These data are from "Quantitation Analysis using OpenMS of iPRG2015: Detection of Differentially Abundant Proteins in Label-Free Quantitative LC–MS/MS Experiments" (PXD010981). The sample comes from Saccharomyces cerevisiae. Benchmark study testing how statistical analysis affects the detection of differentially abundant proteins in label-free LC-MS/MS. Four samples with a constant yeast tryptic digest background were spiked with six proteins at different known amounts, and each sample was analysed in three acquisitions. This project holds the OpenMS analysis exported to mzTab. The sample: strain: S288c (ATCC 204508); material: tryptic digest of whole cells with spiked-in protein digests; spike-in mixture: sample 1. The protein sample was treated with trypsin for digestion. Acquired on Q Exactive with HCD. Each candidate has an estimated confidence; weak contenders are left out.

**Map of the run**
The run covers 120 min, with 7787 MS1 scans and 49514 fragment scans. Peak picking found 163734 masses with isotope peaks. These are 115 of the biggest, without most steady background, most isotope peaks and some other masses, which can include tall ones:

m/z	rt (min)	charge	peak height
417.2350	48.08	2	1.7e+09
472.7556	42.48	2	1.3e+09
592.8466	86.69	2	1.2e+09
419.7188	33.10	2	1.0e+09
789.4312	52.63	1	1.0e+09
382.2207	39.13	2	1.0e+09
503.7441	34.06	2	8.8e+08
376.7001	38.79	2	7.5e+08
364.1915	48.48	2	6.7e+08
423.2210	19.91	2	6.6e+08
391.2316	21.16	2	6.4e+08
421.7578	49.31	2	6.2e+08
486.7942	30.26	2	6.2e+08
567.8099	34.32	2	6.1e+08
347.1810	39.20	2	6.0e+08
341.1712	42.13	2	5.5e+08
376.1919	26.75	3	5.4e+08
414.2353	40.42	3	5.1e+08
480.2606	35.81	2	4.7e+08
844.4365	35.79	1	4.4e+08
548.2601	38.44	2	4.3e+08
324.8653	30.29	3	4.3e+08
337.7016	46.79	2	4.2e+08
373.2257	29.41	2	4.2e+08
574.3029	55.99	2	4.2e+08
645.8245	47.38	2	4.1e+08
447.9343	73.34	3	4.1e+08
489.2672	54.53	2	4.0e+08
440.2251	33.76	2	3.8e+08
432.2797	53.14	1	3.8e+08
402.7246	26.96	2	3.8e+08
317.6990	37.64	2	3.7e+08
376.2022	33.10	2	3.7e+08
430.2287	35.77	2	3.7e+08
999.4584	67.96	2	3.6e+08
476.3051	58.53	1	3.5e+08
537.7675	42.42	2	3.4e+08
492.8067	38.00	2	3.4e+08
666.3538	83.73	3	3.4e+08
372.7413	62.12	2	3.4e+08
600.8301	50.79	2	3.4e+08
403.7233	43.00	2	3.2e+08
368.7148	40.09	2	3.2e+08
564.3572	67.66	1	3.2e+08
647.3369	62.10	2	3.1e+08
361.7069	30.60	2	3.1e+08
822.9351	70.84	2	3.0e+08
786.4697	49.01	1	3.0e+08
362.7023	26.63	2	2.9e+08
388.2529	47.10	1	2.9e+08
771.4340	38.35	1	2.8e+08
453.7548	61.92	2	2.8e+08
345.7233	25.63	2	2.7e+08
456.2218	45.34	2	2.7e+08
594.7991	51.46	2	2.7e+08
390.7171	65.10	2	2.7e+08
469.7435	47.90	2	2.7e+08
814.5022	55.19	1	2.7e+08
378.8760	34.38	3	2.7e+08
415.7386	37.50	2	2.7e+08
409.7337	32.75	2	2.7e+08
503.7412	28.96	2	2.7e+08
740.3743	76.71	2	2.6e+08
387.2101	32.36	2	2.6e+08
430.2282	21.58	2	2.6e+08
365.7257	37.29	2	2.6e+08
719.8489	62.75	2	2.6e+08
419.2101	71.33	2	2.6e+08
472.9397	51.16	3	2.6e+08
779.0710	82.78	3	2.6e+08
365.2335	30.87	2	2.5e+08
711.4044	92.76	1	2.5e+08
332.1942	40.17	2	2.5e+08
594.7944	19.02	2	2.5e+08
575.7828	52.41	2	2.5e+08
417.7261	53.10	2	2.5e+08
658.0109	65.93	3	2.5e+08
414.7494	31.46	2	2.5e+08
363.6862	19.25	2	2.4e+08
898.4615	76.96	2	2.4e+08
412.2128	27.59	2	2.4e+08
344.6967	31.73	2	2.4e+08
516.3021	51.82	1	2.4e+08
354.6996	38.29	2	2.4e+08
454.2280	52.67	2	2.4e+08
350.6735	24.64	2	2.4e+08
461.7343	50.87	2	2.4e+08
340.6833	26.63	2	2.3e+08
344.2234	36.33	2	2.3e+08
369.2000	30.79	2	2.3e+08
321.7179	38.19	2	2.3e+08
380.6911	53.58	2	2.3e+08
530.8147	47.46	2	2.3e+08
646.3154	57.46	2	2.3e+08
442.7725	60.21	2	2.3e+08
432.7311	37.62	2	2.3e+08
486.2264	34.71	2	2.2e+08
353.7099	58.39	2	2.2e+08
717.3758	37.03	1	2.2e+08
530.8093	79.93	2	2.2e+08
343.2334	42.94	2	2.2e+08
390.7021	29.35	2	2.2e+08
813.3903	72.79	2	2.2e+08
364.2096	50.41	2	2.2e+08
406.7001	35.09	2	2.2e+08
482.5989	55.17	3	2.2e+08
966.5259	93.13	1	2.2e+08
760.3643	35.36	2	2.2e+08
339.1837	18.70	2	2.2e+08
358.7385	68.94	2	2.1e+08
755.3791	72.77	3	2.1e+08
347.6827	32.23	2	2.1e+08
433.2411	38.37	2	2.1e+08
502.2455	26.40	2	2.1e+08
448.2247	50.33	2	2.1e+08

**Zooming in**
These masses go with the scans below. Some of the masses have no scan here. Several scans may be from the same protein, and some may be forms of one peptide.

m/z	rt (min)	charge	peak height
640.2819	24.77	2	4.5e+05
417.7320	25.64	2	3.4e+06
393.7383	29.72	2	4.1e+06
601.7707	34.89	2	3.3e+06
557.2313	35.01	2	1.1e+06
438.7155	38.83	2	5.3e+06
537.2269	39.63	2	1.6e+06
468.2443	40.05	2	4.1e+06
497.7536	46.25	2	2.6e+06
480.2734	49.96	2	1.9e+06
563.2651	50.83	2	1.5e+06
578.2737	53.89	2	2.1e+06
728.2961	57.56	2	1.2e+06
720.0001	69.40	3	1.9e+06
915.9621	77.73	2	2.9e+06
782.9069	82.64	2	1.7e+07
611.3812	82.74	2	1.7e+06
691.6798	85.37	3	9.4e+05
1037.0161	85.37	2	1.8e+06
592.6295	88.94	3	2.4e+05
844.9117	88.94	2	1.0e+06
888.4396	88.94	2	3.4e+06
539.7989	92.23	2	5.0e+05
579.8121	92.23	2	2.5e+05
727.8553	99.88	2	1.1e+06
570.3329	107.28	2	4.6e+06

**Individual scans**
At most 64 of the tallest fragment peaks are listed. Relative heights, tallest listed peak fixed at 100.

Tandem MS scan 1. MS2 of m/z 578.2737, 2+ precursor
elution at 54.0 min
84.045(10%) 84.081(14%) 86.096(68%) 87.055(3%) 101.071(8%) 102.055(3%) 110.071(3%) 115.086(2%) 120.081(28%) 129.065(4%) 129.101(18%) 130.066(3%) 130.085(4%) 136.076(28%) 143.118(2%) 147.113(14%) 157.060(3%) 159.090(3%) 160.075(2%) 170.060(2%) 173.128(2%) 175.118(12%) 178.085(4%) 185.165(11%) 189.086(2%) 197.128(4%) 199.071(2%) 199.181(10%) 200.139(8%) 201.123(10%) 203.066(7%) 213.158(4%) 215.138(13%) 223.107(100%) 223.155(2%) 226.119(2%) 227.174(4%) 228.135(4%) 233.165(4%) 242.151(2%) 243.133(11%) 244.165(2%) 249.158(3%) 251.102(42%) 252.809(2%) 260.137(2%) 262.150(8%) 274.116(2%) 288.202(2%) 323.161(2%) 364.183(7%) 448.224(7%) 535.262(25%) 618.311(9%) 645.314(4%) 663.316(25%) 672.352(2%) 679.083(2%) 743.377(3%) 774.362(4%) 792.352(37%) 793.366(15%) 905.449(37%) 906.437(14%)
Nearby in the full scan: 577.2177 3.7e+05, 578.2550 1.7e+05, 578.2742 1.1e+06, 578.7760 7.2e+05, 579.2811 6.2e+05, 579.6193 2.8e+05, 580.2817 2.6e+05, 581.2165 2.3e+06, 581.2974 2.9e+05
Proposed sequence: SYLEQSWSR
Match probability: 0.99
Source protein: Importin subunit beta-3 (PSE1, P32337)
Peaks accounted for: 175.118 = y1; 262.150 = y2; 448.224 = y3; 535.262 = y4; 663.316 = y5; 792.352 = y6; 905.449 = y7; 251.102 = b2; 364.183 = b3; 645.314 = y5-H2O; 323.161 = y5-H2O++; 774.362 = y6-H2O; 223.107 = a2; 215.138 = internal LE-CO; 243.133 = internal LE; 274.116 = internal SW; 84.045 = immonium E-H2O; 86.096 = immonium L/I; 101.071 = immonium Q; 102.055 = immonium E; 136.076 = immonium Y; 159.090 = immonium W

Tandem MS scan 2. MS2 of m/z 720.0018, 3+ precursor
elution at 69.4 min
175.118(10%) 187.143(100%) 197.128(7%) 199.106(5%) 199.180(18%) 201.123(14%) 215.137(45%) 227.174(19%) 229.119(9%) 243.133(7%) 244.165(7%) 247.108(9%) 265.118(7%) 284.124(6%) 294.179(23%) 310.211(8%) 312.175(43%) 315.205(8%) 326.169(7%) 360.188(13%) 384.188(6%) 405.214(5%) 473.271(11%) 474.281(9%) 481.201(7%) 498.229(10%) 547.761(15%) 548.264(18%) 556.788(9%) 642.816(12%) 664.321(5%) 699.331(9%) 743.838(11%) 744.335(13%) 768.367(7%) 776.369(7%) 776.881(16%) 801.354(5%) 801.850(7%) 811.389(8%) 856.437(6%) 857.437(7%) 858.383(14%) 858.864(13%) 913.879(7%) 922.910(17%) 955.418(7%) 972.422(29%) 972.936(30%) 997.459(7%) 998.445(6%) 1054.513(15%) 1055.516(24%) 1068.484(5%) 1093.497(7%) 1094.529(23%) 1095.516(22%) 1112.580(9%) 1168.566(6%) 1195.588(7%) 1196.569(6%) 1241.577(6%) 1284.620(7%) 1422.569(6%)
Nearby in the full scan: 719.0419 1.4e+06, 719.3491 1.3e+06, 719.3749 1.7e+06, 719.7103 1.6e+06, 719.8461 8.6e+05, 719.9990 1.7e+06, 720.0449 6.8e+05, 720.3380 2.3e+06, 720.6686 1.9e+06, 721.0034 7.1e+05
Proposed sequence: TIVENDSDGDGRLSFEEFK
Match probability: 0.99
Source protein: Calcineurin subunit B (CNB1, P25296)
Peaks accounted for: 294.179 = y2; 699.331 = y5; 1112.580 = y9; 556.788 = y9++; 1284.620 = y11; 642.816 = y11++; 743.838 = y13++; 801.354 = y14++; 858.383 = y15++; 922.910 = y16++; 972.422 = y17++; 215.137 = b2; 405.214 = y3-H2O; 768.367 = y6-H2O; 913.879 = y16-H2O++; 197.128 = b2-H2O; 187.143 = a2; 744.335 = y13++ isotope; 801.850 = y14++ isotope

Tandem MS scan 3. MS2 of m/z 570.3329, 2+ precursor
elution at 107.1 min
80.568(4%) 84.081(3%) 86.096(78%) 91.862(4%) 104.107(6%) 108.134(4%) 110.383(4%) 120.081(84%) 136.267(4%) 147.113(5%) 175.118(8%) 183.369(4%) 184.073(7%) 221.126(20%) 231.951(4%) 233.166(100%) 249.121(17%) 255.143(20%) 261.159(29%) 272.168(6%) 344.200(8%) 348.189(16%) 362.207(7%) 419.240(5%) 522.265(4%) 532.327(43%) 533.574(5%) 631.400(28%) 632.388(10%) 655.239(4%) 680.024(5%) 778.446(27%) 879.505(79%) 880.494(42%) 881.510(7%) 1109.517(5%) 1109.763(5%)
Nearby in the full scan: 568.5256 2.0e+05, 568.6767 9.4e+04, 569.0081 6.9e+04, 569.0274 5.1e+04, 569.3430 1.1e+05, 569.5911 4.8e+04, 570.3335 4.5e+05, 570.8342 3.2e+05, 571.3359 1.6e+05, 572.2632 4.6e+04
Proposed sequence: FITFVLFPR
Match probability: 0.99
Source protein: Actin-related protein 2/3 complex subunit 2 (ARC35, P53731)
Peaks accounted for: 175.118 = y1; 272.168 = y2; 419.240 = y3; 532.327 = y4; 631.400 = y5; 778.446 = y6; 879.505 = y7; 261.159 = b2; 362.207 = b3; 255.143 = y2-NH3; 344.200 = b3-H2O; 233.166 = a2; 221.126 = internal TF-CO; 249.121 = internal TF; 348.189 = internal TFV; 86.096 = immonium L/I; 120.081 = immonium F

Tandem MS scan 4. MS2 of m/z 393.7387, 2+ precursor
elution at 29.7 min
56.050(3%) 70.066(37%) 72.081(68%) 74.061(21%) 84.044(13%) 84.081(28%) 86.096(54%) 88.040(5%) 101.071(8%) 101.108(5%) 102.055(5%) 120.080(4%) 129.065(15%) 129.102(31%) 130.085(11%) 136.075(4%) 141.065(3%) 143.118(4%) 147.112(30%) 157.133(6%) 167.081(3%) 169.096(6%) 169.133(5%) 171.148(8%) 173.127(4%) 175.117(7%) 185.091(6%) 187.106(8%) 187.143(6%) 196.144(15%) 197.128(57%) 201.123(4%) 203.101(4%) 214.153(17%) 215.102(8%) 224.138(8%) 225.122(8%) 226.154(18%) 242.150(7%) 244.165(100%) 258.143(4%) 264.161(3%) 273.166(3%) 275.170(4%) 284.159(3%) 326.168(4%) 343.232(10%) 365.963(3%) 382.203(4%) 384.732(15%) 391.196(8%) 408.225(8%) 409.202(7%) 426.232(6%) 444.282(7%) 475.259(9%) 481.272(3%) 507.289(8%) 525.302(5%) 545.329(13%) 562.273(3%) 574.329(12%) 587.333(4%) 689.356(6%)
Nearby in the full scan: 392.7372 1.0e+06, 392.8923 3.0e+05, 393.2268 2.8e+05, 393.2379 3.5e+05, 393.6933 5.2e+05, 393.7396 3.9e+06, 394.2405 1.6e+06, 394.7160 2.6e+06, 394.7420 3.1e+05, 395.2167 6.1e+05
Proposed sequence: QITTVPK
Match probability: 0.99
Source protein: ATP-dependent RNA helicase ROK1 (ROK1, P45818)
Peaks accounted for: 147.112 = y1; 244.165 = y2; 343.232 = y3; 444.282 = y4; 545.329 = y5; 273.166 = y5++; 242.150 = b2; 129.102 = y1-H2O; 130.085 = y1-NH3; 226.154 = y2-H2O; 264.161 = y5-H2O++; 224.138 = b2-H2O; 225.122 = b2-NH3; 326.168 = b3-NH3; 426.232 = b4-H2O; 525.302 = b5-H2O; 101.071 = a1; 214.153 = a2; 384.732 = precursor-H2O++; 169.133 = internal VP-CO; 173.127 = internal TV-CO; 185.091 = internal TT-H2O; 197.128 = internal VP; 201.123 = internal TV; 203.101 = internal TT; 70.066 = immonium P; 72.081 = immonium V; 74.061 = immonium T; 84.044 = immonium Q-NH3; 84.081 = immonium K-NH3; 86.096 = immonium L/I; 101.108 = immonium K

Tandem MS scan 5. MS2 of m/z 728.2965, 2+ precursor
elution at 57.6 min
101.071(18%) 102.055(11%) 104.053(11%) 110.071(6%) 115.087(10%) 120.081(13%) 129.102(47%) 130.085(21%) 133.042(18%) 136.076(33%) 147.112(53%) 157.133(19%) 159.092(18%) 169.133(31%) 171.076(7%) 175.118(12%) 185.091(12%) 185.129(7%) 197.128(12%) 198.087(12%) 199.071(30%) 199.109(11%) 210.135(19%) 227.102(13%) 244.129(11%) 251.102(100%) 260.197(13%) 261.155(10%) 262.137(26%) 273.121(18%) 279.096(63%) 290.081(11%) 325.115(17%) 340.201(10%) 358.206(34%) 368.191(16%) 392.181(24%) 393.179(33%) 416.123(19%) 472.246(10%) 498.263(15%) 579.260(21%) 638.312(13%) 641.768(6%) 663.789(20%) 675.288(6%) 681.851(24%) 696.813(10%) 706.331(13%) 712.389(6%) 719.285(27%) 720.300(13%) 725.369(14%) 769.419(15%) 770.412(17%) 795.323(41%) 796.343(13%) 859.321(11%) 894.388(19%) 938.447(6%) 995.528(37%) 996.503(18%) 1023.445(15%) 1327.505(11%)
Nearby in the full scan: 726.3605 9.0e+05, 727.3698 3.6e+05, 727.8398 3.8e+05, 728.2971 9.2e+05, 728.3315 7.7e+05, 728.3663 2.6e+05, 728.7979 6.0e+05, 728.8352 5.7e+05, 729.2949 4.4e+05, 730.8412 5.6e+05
Proposed sequence: QSGC(+57.02)EVSEWMDK
Match probability: 0.99
Source protein: ATP-dependent RNA helicase ROK1 (ROK1, P45818)
Peaks accounted for: 147.112 = y1; 262.137 = y2; 393.179 = y3; 579.260 = y4; 795.323 = y6; 894.388 = y7; 1023.445 = y8; 1327.505 = y11; 273.121 = b3; 129.102 = y1-H2O; 130.085 = y1-NH3; 244.129 = y2-H2O; 198.087 = b2-H2O; 199.071 = b2-NH3; 416.123 = b4-NH3; 859.321 = b8-H2O; 101.071 = a1; 719.285 = precursor-H2O++; 102.055 = immonium E; 104.053 = immonium M; 133.042 = immonium C(cam); 159.092 = immonium W

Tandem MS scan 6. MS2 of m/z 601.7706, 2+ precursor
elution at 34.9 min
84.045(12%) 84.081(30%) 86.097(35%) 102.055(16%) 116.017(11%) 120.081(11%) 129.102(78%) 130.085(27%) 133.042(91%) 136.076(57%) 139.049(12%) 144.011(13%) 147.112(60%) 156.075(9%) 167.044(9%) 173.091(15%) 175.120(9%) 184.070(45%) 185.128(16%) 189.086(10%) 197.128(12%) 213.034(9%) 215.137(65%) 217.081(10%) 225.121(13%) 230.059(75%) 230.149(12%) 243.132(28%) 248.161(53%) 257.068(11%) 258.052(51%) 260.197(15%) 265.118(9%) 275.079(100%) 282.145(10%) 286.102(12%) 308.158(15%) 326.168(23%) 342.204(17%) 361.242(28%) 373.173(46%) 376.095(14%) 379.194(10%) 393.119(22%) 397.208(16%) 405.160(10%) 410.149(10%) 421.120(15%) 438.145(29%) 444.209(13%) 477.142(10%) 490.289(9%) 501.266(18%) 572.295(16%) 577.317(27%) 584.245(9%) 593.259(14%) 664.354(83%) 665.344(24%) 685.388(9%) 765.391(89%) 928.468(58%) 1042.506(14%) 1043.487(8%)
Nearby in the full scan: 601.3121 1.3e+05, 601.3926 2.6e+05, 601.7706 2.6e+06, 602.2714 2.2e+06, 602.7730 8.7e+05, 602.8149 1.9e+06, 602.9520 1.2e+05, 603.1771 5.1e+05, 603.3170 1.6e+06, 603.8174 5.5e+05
Proposed sequence: C(+57.02)NYTSSELTK
Match probability: 0.99
Source protein: Glutamate 5-kinase (PRO1, P32264)
Peaks accounted for: 147.112 = y1; 248.161 = y2; 361.242 = y3; 490.289 = y4; 577.317 = y5; 664.354 = y6; 765.391 = y7; 928.468 = y8; 1042.506 = y9; 275.079 = b2; 438.145 = b3; 129.102 = y1-H2O; 130.085 = y1-NH3; 230.149 = y2-H2O; 257.068 = b2-H2O; 258.052 = b2-NH3; 421.120 = b3-NH3; 133.042 = a1; 410.149 = a3; 593.259 = precursor-NH3++; 189.086 = internal TS; 197.128 = internal LT-H2O; 215.137 = internal LT; 217.081 = internal SE; 225.121 = internal EL-H2O; 243.132 = internal EL; 265.118 = internal YT; 405.160 = internal TSSE; 84.045 = immonium E-H2O; 84.081 = immonium K-NH3; 86.097 = immonium L/I; 102.055 = immonium E; 136.076 = immonium Y

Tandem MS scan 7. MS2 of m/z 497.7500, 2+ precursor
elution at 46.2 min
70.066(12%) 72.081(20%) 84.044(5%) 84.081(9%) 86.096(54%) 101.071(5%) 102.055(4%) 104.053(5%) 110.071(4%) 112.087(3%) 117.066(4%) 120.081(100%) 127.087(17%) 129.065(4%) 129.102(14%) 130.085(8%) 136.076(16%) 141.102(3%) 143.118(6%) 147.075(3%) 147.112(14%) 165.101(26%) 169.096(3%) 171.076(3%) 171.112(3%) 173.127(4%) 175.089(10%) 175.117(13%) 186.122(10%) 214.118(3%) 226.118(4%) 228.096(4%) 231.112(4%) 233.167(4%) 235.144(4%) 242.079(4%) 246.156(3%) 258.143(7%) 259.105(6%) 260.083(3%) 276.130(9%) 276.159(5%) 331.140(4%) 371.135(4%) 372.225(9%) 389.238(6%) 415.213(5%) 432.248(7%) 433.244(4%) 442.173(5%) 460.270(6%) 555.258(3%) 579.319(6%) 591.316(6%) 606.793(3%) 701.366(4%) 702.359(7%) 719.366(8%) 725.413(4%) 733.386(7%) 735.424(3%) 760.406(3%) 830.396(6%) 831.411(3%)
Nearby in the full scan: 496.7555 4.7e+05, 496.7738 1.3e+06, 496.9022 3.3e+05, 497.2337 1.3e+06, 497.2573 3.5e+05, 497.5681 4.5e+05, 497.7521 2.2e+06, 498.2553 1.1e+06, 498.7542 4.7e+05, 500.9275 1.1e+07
Proposed sequence: FQQMALEK
Match probability: 0.90
Source protein: PX domain-containing protein LEC1 (LEC1, Q06839)
Peaks accounted for: 147.112 = y1; 276.159 = y2; 389.238 = y3; 460.270 = y4; 591.316 = y5; 276.130 = b2; 719.366 = b6; 129.102 = y1-H2O; 130.085 = y1-NH3; 258.143 = y2-H2O; 701.366 = y6-H2O; 702.359 = y6-NH3; 415.213 = y7-H2O++; 259.105 = b2-NH3; 830.396 = b7-H2O; 331.140 = internal QMA; 84.044 = immonium E-H2O; 84.081 = immonium K-NH3; 86.096 = immonium L/I; 101.071 = immonium Q; 102.055 = immonium E; 104.053 = immonium M; 120.081 = immonium F

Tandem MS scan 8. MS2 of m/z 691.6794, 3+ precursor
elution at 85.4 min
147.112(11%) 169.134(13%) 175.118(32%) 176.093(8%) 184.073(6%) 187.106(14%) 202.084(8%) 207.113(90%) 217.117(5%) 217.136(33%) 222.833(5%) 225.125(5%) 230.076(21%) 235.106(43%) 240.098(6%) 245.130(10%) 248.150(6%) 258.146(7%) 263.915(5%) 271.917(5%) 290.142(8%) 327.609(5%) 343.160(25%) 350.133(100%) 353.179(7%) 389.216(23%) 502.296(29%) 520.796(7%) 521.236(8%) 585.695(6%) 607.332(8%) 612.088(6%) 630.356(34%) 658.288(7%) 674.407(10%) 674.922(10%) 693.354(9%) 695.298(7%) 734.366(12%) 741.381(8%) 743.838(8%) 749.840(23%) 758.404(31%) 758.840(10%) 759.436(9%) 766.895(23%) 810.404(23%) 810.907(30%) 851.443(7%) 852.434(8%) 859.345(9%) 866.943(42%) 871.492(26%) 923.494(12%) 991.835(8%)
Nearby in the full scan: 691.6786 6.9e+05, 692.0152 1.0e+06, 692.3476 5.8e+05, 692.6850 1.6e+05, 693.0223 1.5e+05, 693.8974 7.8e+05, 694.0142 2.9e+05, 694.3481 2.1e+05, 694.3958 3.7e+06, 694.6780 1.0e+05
Proposed sequence: IMVGSNLDDEQLQQIVDR
Match probability: 0.90
Source protein: Calcineurin subunit B (CNB1, P25296)
Peaks accounted for: 175.118 = y1; 290.142 = y2; 389.216 = y3; 502.296 = y4; 630.356 = y5; 758.404 = y6; 871.492 = y7; 245.130 = b2; 741.381 = y6-NH3; 217.136 = a2; 343.160 = internal NLD

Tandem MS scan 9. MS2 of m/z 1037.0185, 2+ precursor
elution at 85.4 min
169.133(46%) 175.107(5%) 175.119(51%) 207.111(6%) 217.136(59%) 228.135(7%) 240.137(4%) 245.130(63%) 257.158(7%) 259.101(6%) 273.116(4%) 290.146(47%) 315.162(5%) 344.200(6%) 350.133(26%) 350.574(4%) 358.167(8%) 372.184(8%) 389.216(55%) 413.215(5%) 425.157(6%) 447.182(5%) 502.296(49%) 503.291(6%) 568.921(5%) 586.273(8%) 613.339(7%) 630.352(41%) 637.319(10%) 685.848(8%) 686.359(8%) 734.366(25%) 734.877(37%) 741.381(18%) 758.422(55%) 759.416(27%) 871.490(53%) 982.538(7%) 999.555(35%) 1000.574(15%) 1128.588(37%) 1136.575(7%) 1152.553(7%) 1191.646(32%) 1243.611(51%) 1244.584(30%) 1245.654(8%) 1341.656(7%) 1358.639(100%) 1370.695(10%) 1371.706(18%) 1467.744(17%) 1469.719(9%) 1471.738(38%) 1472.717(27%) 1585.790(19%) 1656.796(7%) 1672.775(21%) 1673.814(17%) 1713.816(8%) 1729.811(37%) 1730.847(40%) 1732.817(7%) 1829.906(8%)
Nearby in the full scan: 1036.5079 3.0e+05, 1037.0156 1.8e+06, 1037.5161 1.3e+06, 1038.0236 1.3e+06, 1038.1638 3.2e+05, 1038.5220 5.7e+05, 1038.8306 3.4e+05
The same neutral mass as scan 8, in a different charge state and at about the same time. Recurring here: scan 8's b2, y1, y2, y3, y4, y5, y6 and y7.
Proposed sequence: IMVGSNLDDEQLQQIVDR
Match probability: 0.99
Source protein: Calcineurin subunit B (CNB1, P25296)
Peaks accounted for: 175.119 = y1; 290.146 = y2; 389.216 = y3; 502.296 = y4; 630.352 = y5; 758.422 = y6; 871.490 = y7; 999.555 = y8; 1128.588 = y9; 1243.611 = y10; 1358.639 = y11; 1471.738 = y12; 1585.790 = y13; 1729.811 = y15; 245.130 = b2; 344.200 = b3; 273.116 = y2-NH3; 372.184 = y3-NH3; 613.339 = y5-NH3; 741.381 = y6-NH3; 982.538 = y8-NH3; 217.136 = a2; 228.135 = internal NL; 259.101 = internal GSN; 315.162 = internal SNL

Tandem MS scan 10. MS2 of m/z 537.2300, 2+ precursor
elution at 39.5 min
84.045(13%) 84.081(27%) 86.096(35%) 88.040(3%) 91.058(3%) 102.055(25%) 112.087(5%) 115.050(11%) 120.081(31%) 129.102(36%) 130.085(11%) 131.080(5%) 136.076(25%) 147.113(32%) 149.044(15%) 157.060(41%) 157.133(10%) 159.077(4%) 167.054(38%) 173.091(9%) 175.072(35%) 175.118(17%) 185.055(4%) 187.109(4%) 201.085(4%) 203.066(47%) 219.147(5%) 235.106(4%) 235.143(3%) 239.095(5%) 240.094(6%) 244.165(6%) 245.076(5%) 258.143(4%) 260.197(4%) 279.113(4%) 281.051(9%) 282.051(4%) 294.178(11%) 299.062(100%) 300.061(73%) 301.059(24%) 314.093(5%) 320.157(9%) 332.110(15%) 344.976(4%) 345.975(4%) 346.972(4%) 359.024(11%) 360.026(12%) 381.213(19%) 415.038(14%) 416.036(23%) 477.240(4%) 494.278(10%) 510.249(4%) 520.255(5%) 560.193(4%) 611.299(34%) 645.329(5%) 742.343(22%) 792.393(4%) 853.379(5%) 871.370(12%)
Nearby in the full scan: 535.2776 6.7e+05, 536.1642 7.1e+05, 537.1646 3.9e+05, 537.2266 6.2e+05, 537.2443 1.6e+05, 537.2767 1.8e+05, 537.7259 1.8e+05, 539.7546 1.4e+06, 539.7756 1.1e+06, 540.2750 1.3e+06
Proposed sequence: SDEMTESFK
Match probability: 0.90
Source protein: Nuclear GTP-binding protein NUG1 (NUG1, P40010)
Peaks accounted for: 147.113 = y1; 294.178 = y2; 381.213 = y3; 510.249 = y4; 611.299 = y5; 742.343 = y6; 871.370 = y7; 203.066 = b2; 332.110 = b3; 129.102 = y1-H2O; 130.085 = y1-NH3; 853.379 = y7-H2O; 185.055 = b2-H2O; 314.093 = b3-H2O; 175.072 = a2; 84.045 = immonium E-H2O; 84.081 = immonium K-NH3; 88.040 = immonium D; 102.055 = immonium E; 120.081 = immonium F

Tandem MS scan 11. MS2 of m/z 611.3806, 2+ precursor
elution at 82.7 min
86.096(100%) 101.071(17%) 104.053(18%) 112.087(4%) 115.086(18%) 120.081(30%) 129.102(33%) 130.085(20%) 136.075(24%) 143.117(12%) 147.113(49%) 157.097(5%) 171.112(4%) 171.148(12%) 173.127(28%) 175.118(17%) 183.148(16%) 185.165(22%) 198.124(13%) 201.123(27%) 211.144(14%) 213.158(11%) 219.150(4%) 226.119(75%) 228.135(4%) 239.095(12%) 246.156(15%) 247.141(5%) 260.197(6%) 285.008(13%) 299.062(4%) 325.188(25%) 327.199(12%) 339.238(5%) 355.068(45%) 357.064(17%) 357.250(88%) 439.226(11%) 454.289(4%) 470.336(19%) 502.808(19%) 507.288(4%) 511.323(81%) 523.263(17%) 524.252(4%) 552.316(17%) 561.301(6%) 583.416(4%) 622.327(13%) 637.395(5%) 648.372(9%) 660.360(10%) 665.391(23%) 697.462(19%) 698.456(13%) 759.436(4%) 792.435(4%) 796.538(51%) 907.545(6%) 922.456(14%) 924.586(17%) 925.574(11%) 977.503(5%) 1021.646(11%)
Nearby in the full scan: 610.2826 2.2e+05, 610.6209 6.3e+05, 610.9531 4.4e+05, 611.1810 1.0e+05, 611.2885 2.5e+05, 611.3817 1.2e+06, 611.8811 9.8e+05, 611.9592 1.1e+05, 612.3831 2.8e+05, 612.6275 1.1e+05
Proposed sequence: LSPQVNLLPIK
Match probability: 0.99
Source protein: Origin recognition complex subunit 4 (ORC4, P54791)
Peaks accounted for: 147.113 = y1; 260.197 = y2; 357.250 = y3; 470.336 = y4; 583.416 = y5; 697.462 = y6; 796.538 = y7; 924.586 = y8; 1021.646 = y9; 511.323 = y9++; 201.123 = b2; 129.102 = y1-H2O; 130.085 = y1-NH3; 339.238 = y3-H2O; 454.289 = y8-NH3++; 502.808 = y9-NH3++; 507.288 = b5-H2O; 622.327 = b6-NH3; 173.127 = a2; 183.148 = internal LP-CO; 198.124 = internal PQ-CO; 211.144 = internal LP; 226.119 = internal PQ; 228.135 = internal QV; 325.188 = internal PQV; 552.316 = internal PQVNL; 86.096 = immonium L/I; 101.071 = immonium Q

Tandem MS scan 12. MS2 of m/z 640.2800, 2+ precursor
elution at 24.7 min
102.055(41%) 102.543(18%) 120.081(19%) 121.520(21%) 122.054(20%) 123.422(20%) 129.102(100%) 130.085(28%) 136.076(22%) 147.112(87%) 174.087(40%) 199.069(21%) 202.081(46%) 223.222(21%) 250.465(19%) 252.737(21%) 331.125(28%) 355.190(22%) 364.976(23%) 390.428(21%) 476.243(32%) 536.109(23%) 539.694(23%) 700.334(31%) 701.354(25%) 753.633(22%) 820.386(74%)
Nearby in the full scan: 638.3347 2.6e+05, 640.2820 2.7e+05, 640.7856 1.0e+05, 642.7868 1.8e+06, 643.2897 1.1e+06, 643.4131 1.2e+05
Proposed sequence: NSEEGMGVNTNK
Match probability: 0.90
Source protein: Transcription factor tau 95 kDa subunit (TFC1, P32367)
Peaks accounted for: 147.112 = y1; 476.243 = y4; 820.386 = y8; 202.081 = b2; 331.125 = b3; 129.102 = y1-H2O; 130.085 = y1-NH3; 174.087 = a2; 102.055 = immonium E

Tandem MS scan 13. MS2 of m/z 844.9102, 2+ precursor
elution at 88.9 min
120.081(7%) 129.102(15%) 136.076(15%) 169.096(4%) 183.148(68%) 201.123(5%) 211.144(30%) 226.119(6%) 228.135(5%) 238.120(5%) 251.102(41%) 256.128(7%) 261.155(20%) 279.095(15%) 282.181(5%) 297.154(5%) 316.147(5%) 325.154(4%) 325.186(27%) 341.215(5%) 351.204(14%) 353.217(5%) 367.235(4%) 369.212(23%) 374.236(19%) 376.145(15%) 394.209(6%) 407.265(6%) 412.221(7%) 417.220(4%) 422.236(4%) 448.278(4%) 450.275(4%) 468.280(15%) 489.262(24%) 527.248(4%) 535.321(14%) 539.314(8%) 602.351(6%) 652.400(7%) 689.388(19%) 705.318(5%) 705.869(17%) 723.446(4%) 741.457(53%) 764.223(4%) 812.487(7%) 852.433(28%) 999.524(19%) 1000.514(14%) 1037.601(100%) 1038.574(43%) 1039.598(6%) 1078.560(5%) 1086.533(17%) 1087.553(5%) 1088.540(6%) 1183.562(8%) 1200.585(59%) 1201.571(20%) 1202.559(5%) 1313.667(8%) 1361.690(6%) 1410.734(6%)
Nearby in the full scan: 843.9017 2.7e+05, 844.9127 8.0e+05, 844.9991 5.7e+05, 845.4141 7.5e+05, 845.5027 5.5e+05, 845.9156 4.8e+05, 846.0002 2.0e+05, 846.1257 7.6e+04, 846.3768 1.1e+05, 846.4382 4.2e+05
Proposed sequence: DYPINSFYSIDLNK
Match probability: 0.99
Source protein: Kelch repeat-containing protein 3 (KEL3, Q08979)
Peaks accounted for: 261.155 = y2; 374.236 = y3; 489.262 = y4; 602.351 = y5; 689.388 = y6; 852.433 = y7; 999.524 = y8; 1086.533 = y9; 1200.585 = y10; 1313.667 = y11; 1410.734 = y12; 705.869 = y12++; 279.095 = b2; 376.145 = b3; 129.102 = y1-H2O; 1183.562 = y10-NH3; 251.102 = a2; 316.147 = internal SID; 325.186 = internal PIN; 120.081 = immonium F; 136.076 = immonium Y

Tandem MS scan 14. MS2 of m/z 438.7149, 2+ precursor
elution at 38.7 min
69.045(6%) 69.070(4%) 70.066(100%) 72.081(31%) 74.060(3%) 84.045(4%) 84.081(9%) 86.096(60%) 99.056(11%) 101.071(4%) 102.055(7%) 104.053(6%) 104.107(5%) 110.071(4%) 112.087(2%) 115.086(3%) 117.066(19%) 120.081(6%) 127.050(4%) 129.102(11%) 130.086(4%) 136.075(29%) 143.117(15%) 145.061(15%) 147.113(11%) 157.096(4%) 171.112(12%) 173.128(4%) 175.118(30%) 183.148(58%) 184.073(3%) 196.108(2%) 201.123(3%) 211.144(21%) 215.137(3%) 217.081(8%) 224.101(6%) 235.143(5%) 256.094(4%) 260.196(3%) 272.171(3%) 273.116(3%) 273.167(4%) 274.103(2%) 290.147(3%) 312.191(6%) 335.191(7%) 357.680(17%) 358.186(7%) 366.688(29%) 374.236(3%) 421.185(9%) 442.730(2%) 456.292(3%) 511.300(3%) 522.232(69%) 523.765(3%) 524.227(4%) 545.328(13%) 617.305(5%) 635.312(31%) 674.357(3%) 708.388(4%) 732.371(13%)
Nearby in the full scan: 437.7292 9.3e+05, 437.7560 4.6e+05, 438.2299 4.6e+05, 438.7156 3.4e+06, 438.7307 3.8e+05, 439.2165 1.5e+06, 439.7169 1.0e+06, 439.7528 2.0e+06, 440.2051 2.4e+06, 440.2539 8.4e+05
Proposed sequence: GSPLTMDR
Match probability: 0.99
Source protein: Actin-related protein 2/3 complex subunit 2 (ARC35, P53731)
Peaks accounted for: 175.118 = y1; 290.147 = y2; 421.185 = y3; 522.232 = y4; 635.312 = y5; 732.371 = y6; 366.688 = y6++; 145.061 = b2; 273.116 = y2-NH3; 617.305 = y5-H2O; 357.680 = y6-H2O++; 127.050 = b2-H2O; 224.101 = b3-H2O; 117.066 = a2; 183.148 = internal PL-CO; 211.144 = internal PL; 215.137 = internal LT; 312.191 = internal PLT; 70.066 = immonium P; 74.060 = immonium T; 86.096 = immonium L/I; 104.053 = immonium M; 112.087 = immonium R-NH3

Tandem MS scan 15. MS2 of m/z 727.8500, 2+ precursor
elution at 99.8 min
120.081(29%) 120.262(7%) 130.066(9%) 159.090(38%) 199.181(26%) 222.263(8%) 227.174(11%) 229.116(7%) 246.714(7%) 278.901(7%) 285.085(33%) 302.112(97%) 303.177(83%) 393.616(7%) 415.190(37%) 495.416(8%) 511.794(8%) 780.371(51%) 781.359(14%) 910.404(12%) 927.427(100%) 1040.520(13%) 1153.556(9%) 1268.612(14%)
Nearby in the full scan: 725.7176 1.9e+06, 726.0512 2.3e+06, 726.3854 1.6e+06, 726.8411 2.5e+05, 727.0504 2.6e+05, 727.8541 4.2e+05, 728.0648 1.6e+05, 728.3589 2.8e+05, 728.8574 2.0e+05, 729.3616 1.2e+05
Proposed sequence: WDLLFSQFDQR
Match probability: 0.90
Source protein: Glutamate 5-kinase (PRO1, P32264)
Peaks accounted for: 303.177 = y2; 780.371 = y6; 927.427 = y7; 1040.520 = y8; 1268.612 = y10; 302.112 = b2; 415.190 = b3; 910.404 = y7-NH3; 199.181 = internal LL-CO; 227.174 = internal LL; 229.116 = internal DL; 120.081 = immonium F; 159.090 = immonium W

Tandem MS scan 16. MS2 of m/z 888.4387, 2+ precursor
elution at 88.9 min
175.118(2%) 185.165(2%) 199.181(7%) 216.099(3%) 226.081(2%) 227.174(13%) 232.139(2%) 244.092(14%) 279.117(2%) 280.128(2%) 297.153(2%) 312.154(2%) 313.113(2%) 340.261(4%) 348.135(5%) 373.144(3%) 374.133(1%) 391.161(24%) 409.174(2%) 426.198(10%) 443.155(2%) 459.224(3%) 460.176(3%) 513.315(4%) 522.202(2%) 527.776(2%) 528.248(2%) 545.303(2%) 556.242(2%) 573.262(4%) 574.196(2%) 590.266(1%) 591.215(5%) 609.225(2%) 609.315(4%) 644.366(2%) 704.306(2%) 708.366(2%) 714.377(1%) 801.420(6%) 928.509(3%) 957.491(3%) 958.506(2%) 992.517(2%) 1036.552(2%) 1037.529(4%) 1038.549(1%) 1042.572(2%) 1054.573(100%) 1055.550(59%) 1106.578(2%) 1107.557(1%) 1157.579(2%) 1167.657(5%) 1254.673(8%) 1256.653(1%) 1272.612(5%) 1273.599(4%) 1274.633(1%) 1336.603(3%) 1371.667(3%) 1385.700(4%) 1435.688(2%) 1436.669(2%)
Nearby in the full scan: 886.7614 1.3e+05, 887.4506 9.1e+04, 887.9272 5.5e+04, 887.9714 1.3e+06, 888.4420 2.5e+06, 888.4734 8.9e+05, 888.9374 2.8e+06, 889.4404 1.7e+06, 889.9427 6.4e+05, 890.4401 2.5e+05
Proposed sequence: NEFMSIPGVSSNPLAGR
Match probability: 0.99
Source protein: Calcineurin subunit B (CNB1, P25296)
Peaks accounted for: 175.118 = y1; 232.139 = y2; 513.315 = y5; 714.377 = y7; 801.420 = y8; 1054.573 = y11; 527.776 = y11++; 1167.657 = y12; 1254.673 = y13; 1385.700 = y14; 244.092 = b2; 391.161 = b3; 522.202 = b4; 609.225 = b5; 1036.552 = y11-H2O; 1037.529 = y11-NH3; 226.081 = b2-H2O; 373.144 = b3-H2O; 374.133 = b3-NH3; 591.215 = b5-H2O; 704.306 = b6-H2O; 216.099 = a2; 279.117 = internal FM

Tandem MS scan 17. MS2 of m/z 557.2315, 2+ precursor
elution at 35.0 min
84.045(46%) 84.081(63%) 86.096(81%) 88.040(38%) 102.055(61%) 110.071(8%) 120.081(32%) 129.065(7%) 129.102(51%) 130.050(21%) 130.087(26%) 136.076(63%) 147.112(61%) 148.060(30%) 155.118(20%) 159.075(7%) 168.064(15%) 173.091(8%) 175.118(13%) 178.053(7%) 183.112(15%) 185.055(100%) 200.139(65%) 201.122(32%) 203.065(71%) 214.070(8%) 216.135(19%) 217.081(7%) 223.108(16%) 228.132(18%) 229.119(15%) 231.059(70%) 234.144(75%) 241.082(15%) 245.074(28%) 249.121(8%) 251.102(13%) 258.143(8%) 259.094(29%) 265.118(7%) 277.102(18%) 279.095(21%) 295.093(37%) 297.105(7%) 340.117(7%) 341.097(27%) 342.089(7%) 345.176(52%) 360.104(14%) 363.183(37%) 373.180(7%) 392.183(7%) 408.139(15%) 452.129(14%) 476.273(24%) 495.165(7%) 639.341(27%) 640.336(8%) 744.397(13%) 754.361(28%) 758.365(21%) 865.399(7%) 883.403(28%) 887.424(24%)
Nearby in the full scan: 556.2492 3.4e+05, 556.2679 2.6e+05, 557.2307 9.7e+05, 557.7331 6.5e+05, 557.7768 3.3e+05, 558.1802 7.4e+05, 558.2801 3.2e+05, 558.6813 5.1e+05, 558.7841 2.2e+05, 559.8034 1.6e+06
Proposed sequence: DDEDYIESK
Match probability: 0.99
Source protein: Proteasome activator BLM10 (BLM10, P43583)
Peaks accounted for: 147.112 = y1; 234.144 = y2; 363.183 = y3; 476.273 = y4; 639.341 = y5; 754.361 = y6; 883.403 = y7; 231.059 = b2; 360.104 = b3; 129.102 = y1-H2O; 130.087 = y1-NH3; 216.135 = y2-H2O; 345.176 = y3-H2O; 865.399 = y7-H2O; 342.089 = b3-H2O; 88.040 = a1; 203.065 = a2; 217.081 = internal ES; 251.102 = internal DY-CO; 279.095 = internal DY; 392.183 = internal DYI; 408.139 = internal EDY; 84.045 = immonium E-H2O; 84.081 = immonium K-NH3; 86.096 = immonium L/I; 102.055 = immonium E; 136.076 = immonium Y

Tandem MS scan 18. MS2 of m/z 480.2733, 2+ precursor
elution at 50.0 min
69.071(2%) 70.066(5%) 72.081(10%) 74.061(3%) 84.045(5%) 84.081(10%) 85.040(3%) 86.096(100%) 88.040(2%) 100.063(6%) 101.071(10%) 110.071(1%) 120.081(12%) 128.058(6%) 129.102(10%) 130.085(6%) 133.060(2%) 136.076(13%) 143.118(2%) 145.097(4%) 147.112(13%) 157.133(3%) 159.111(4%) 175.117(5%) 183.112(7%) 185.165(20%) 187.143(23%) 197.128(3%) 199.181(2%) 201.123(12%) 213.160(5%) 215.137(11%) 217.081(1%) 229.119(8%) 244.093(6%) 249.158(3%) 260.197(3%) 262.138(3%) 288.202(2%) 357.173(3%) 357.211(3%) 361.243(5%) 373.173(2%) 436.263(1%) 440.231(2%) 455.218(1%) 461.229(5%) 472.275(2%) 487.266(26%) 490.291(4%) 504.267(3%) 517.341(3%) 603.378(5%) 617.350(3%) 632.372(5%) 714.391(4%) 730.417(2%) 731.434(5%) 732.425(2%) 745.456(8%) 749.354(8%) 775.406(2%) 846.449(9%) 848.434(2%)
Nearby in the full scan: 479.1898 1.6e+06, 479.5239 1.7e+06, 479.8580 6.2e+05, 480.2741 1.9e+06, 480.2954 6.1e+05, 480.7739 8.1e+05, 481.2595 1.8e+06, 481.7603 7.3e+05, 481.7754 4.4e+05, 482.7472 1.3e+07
Proposed sequence: LDQLETLK
Match probability: 0.99
Source protein: Protein IVY1 (IVY1, Q04934)
Peaks accounted for: 147.112 = y1; 260.197 = y2; 361.243 = y3; 490.291 = y4; 603.378 = y5; 731.434 = y6; 846.449 = y7; 229.119 = b2; 357.173 = b3; 129.102 = y1-H2O; 130.085 = y1-NH3; 472.275 = y4-H2O; 714.391 = y6-NH3; 357.211 = y6-H2O++; 201.123 = a2; 74.061 = immonium T; 84.045 = immonium E-H2O; 84.081 = immonium K-NH3; 86.096 = immonium L/I; 88.040 = immonium D; 101.071 = immonium Q

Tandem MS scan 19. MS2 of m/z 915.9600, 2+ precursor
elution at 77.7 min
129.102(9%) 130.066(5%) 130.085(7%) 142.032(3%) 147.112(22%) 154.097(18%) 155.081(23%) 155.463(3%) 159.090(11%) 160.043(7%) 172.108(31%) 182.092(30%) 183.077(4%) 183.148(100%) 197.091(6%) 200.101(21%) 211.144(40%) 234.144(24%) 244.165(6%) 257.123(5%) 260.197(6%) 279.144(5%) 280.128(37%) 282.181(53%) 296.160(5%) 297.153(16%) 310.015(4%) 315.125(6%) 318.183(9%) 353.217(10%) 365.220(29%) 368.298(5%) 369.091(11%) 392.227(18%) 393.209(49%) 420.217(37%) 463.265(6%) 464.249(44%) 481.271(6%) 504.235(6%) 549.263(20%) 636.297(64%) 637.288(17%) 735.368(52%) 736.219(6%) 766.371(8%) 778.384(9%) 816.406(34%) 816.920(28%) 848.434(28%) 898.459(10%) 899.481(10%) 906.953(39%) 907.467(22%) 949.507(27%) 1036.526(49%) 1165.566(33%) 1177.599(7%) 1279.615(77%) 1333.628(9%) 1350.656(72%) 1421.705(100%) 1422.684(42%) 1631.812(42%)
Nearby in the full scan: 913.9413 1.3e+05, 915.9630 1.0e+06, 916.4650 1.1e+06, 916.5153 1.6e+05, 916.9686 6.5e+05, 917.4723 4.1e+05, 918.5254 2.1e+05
Proposed sequence: QAPIAANESTIVSEWSK
Match probability: 0.99
Source protein: Nuclear GTP-binding protein NUG1 (NUG1, P40010)
Peaks accounted for: 147.112 = y1; 234.144 = y2; 420.217 = y3; 549.263 = y4; 636.297 = y5; 735.368 = y6; 848.434 = y7; 949.507 = y8; 1036.526 = y9; 1165.566 = y10; 1279.615 = y11; 1350.656 = y12; 1421.705 = y13; 1631.812 = y15; 816.406 = y15++; 200.101 = b2; 297.153 = b3; 481.271 = b5; 129.102 = y1-H2O; 130.085 = y1-NH3; 1333.628 = y12-NH3; 182.092 = b2-H2O; 183.077 = b2-NH3; 279.144 = b3-H2O; 280.128 = b3-NH3; 392.227 = b4-H2O; 393.209 = b4-NH3; 463.265 = b5-H2O; 464.249 = b5-NH3; 778.384 = b8-NH3; 1177.599 = b12-H2O; 172.108 = a2; 906.953 = precursor-H2O++; 907.467 = precursor-NH3++; 183.148 = internal PI-CO; 211.144 = internal PI; 257.123 = internal AAN; 282.181 = internal API; 315.125 = internal ANE; 353.217 = internal APIA; 159.090 = immonium W

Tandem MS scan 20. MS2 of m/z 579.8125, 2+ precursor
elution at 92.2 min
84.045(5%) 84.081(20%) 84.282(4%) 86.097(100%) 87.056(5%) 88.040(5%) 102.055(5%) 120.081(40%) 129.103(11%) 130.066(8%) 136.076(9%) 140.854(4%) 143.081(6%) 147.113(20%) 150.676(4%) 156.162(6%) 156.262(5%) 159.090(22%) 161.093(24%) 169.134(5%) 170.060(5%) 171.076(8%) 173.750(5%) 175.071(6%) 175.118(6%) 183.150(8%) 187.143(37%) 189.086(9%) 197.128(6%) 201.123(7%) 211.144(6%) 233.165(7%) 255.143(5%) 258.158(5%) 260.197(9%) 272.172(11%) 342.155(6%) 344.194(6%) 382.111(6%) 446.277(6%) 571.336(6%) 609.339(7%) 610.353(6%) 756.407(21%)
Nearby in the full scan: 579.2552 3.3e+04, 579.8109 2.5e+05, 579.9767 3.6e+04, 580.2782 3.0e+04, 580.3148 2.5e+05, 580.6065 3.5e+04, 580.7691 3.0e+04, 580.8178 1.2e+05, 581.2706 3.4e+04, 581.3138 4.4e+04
Proposed sequence: TSTIFYWIK
Match probability: 0.99
Source protein: Proteasome activator BLM10 (BLM10, P43583)
Peaks accounted for: 147.113 = y1; 260.197 = y2; 446.277 = y3; 609.339 = y4; 756.407 = y5; 189.086 = b2; 129.103 = y1-H2O; 171.076 = b2-H2O; 161.093 = a2; 84.081 = immonium K-NH3; 86.097 = immonium L/I; 120.081 = immonium F; 136.076 = immonium Y; 159.090 = immonium W

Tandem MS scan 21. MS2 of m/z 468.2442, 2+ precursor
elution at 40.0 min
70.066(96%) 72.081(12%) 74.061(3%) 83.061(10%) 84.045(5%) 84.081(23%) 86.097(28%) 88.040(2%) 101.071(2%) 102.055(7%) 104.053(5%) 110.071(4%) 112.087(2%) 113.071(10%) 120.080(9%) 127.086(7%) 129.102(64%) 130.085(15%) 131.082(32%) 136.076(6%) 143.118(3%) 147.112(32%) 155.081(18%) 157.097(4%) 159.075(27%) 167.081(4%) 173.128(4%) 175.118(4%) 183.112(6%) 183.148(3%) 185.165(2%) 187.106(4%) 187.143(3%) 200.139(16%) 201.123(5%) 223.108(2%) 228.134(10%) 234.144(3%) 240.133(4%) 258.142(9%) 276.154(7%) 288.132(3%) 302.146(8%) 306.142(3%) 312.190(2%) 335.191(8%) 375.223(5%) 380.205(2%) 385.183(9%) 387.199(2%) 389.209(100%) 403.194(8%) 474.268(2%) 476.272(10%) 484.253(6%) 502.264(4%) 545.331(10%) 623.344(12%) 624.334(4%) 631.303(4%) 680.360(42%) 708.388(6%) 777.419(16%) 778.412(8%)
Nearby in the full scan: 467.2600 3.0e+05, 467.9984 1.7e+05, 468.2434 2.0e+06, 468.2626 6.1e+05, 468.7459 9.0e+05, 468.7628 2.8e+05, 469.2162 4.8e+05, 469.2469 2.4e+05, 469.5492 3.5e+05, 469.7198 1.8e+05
Proposed sequence: ASPGFTVEK
Match probability: 0.99
Source protein: Protein ATP11, mitochondrial (ATP11, P32453)
Peaks accounted for: 147.112 = y1; 276.154 = y2; 375.223 = y3; 476.272 = y4; 623.344 = y5; 680.360 = y6; 777.419 = y7; 389.209 = y7++; 159.075 = b2; 129.102 = y1-H2O; 130.085 = y1-NH3; 258.142 = y2-H2O; 380.205 = y7-H2O++; 131.082 = a2; 228.134 = a3; 127.086 = internal PG-CO; 155.081 = internal PG; 173.128 = internal TV-CO; 183.112 = internal TV-H2O; 201.123 = internal TV; 288.132 = internal GFT-H2O; 306.142 = internal GFT; 403.194 = internal PGFT; 502.264 = internal PGFTV; 631.303 = internal PGFTVE; 70.066 = immonium P; 72.081 = immonium V; 74.061 = immonium T; 84.045 = immonium E-H2O; 84.081 = immonium K-NH3; 102.055 = immonium E; 120.080 = immonium F

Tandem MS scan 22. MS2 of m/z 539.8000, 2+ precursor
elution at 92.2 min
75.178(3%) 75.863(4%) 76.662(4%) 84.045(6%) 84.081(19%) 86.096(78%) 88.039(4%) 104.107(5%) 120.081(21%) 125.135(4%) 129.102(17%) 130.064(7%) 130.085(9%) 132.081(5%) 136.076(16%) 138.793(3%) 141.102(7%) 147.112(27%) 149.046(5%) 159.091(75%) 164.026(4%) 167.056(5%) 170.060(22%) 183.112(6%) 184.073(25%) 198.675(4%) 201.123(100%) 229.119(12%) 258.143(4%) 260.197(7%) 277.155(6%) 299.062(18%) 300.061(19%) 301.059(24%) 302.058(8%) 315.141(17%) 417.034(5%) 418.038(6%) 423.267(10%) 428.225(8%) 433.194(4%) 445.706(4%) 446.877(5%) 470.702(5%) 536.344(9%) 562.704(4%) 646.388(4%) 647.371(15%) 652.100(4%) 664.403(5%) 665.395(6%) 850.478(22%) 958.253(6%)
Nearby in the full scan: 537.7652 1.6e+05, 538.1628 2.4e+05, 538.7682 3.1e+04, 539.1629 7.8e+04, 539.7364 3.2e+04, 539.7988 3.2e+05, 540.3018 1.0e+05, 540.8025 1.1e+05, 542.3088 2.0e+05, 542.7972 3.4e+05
Proposed sequence: DLWQLYIK
Match probability: 0.99
Source protein: PX domain-containing protein LEC1 (LEC1, Q06839)
Peaks accounted for: 147.112 = y1; 260.197 = y2; 423.267 = y3; 536.344 = y4; 664.403 = y5; 850.478 = y6; 229.119 = b2; 129.102 = y1-H2O; 130.085 = y1-NH3; 647.371 = y5-NH3; 88.039 = a1; 201.123 = a2; 277.155 = internal LY; 84.045 = immonium Q-NH3; 84.081 = immonium K-NH3; 86.096 = immonium L/I; 136.076 = immonium Y; 159.091 = immonium W

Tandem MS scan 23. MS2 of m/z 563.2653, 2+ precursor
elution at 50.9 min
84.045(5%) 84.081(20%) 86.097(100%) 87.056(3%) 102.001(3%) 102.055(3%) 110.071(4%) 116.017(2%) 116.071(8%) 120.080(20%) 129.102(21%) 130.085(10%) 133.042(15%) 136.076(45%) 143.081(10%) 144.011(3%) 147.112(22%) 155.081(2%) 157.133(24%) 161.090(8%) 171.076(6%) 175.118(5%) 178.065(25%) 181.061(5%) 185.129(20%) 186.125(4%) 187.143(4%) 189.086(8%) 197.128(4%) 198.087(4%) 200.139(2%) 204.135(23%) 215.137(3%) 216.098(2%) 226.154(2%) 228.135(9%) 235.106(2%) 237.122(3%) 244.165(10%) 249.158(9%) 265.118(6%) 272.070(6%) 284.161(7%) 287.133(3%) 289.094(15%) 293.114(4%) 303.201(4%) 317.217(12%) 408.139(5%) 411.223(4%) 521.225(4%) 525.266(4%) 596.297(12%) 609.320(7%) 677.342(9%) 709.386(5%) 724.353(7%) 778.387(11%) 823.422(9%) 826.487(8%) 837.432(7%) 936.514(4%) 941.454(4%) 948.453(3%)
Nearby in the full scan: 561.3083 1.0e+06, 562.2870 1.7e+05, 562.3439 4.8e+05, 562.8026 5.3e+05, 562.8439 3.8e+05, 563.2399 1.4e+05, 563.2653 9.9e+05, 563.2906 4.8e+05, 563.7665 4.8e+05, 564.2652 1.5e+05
Proposed sequence: C(+57.02)QLDYEIGK
Match probability: 0.99
Source protein: PX domain-containing protein LEC1 (LEC1, Q06839)
Peaks accounted for: 147.112 = y1; 204.135 = y2; 317.217 = y3; 609.320 = y5; 724.353 = y6; 837.432 = y7; 289.094 = b2; 129.102 = y1-H2O; 130.085 = y1-NH3; 186.125 = y2-H2O; 948.453 = y8-NH3; 272.070 = b2-NH3; 133.042 = a1; 265.118 = internal YE-CO; 293.114 = internal YE; 408.139 = internal DYE; 521.225 = internal LDYE; 84.045 = immonium E-H2O; 84.081 = immonium K-NH3; 86.097 = immonium L/I; 102.055 = immonium E; 136.076 = immonium Y

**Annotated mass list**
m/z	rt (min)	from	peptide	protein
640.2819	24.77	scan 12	NSEEGMGVNTNK	TFC1
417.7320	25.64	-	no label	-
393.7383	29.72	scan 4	QITTVPK	ROK1
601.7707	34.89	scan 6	C(+57.02)NYTSSELTK	PRO1
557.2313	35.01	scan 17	DDEDYIESK	BLM10
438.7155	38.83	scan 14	GSPLTMDR	ARC35
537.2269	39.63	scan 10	SDEMTESFK	NUG1
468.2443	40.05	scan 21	ASPGFTVEK	ATP11
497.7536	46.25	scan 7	FQQMALEK	LEC1
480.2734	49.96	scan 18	LDQLETLK	IVY1
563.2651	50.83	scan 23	C(+57.02)QLDYEIGK	LEC1
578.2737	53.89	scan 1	SYLEQSWSR	PSE1
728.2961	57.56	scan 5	QSGC(+57.02)EVSEWMDK	ROK1
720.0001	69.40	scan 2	TIVENDSDGDGRLSFEEFK	CNB1
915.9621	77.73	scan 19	QAPIAANESTIVSEWSK	NUG1
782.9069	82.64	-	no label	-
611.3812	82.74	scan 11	LSPQVNLLPIK	ORC4
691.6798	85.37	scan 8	IMVGSNLDDEQLQQIVDR	CNB1
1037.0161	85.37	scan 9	IMVGSNLDDEQLQQIVDR	CNB1
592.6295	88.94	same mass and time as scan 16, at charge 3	NEFMSIPGVSSNPLAGR	CNB1
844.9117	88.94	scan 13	DYPINSFYSIDLNK	KEL3
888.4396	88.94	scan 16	NEFMSIPGVSSNPLAGR	CNB1
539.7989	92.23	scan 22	DLWQLYIK	LEC1
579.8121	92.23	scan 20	TSTIFYWIK	BLM10
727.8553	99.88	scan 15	WDLLFSQFDQR	PRO1
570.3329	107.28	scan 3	FITFVLFPR	ARC35

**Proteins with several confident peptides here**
- Scans 2, 8, 9 and 16: 3 peptides of Calcineurin subunit B (CNB1, P25296). These scans cover residues 44-60 and 121-157 of its 175 residues.
- Scans 3 and 14: 2 peptides of Actin-related protein 2/3 complex subunit 2 (ARC35, P53731). These scans cover residues 25-32 and 253-261 of its 342 residues.
- Scans 4 and 5: 2 peptides of ATP-dependent RNA helicase ROK1 (ROK1, P45818). These scans cover residues 493-504 and 527-533 of its 564 residues.
- Scans 6 and 15: 2 peptides of Glutamate 5-kinase (PRO1, P32264). These scans cover residues 93-103 and 387-396 of its 428 residues.
- Scans 7, 22 and 23: 3 peptides of PX domain-containing protein LEC1 (LEC1, Q06839). These scans cover residues 24-32, 535-542 and 789-796 of its 1073 residues.
- Scans 10 and 19: 2 peptides of Nuclear GTP-binding protein NUG1 (NUG1, P40010). These scans cover residues 386-394 and 478-494 of its 520 residues.
- Scans 17 and 20: 2 peptides of Proteasome activator BLM10 (BLM10, P43583). These scans cover residues 1077-1085 and 1880-1888 of its 2143 residues.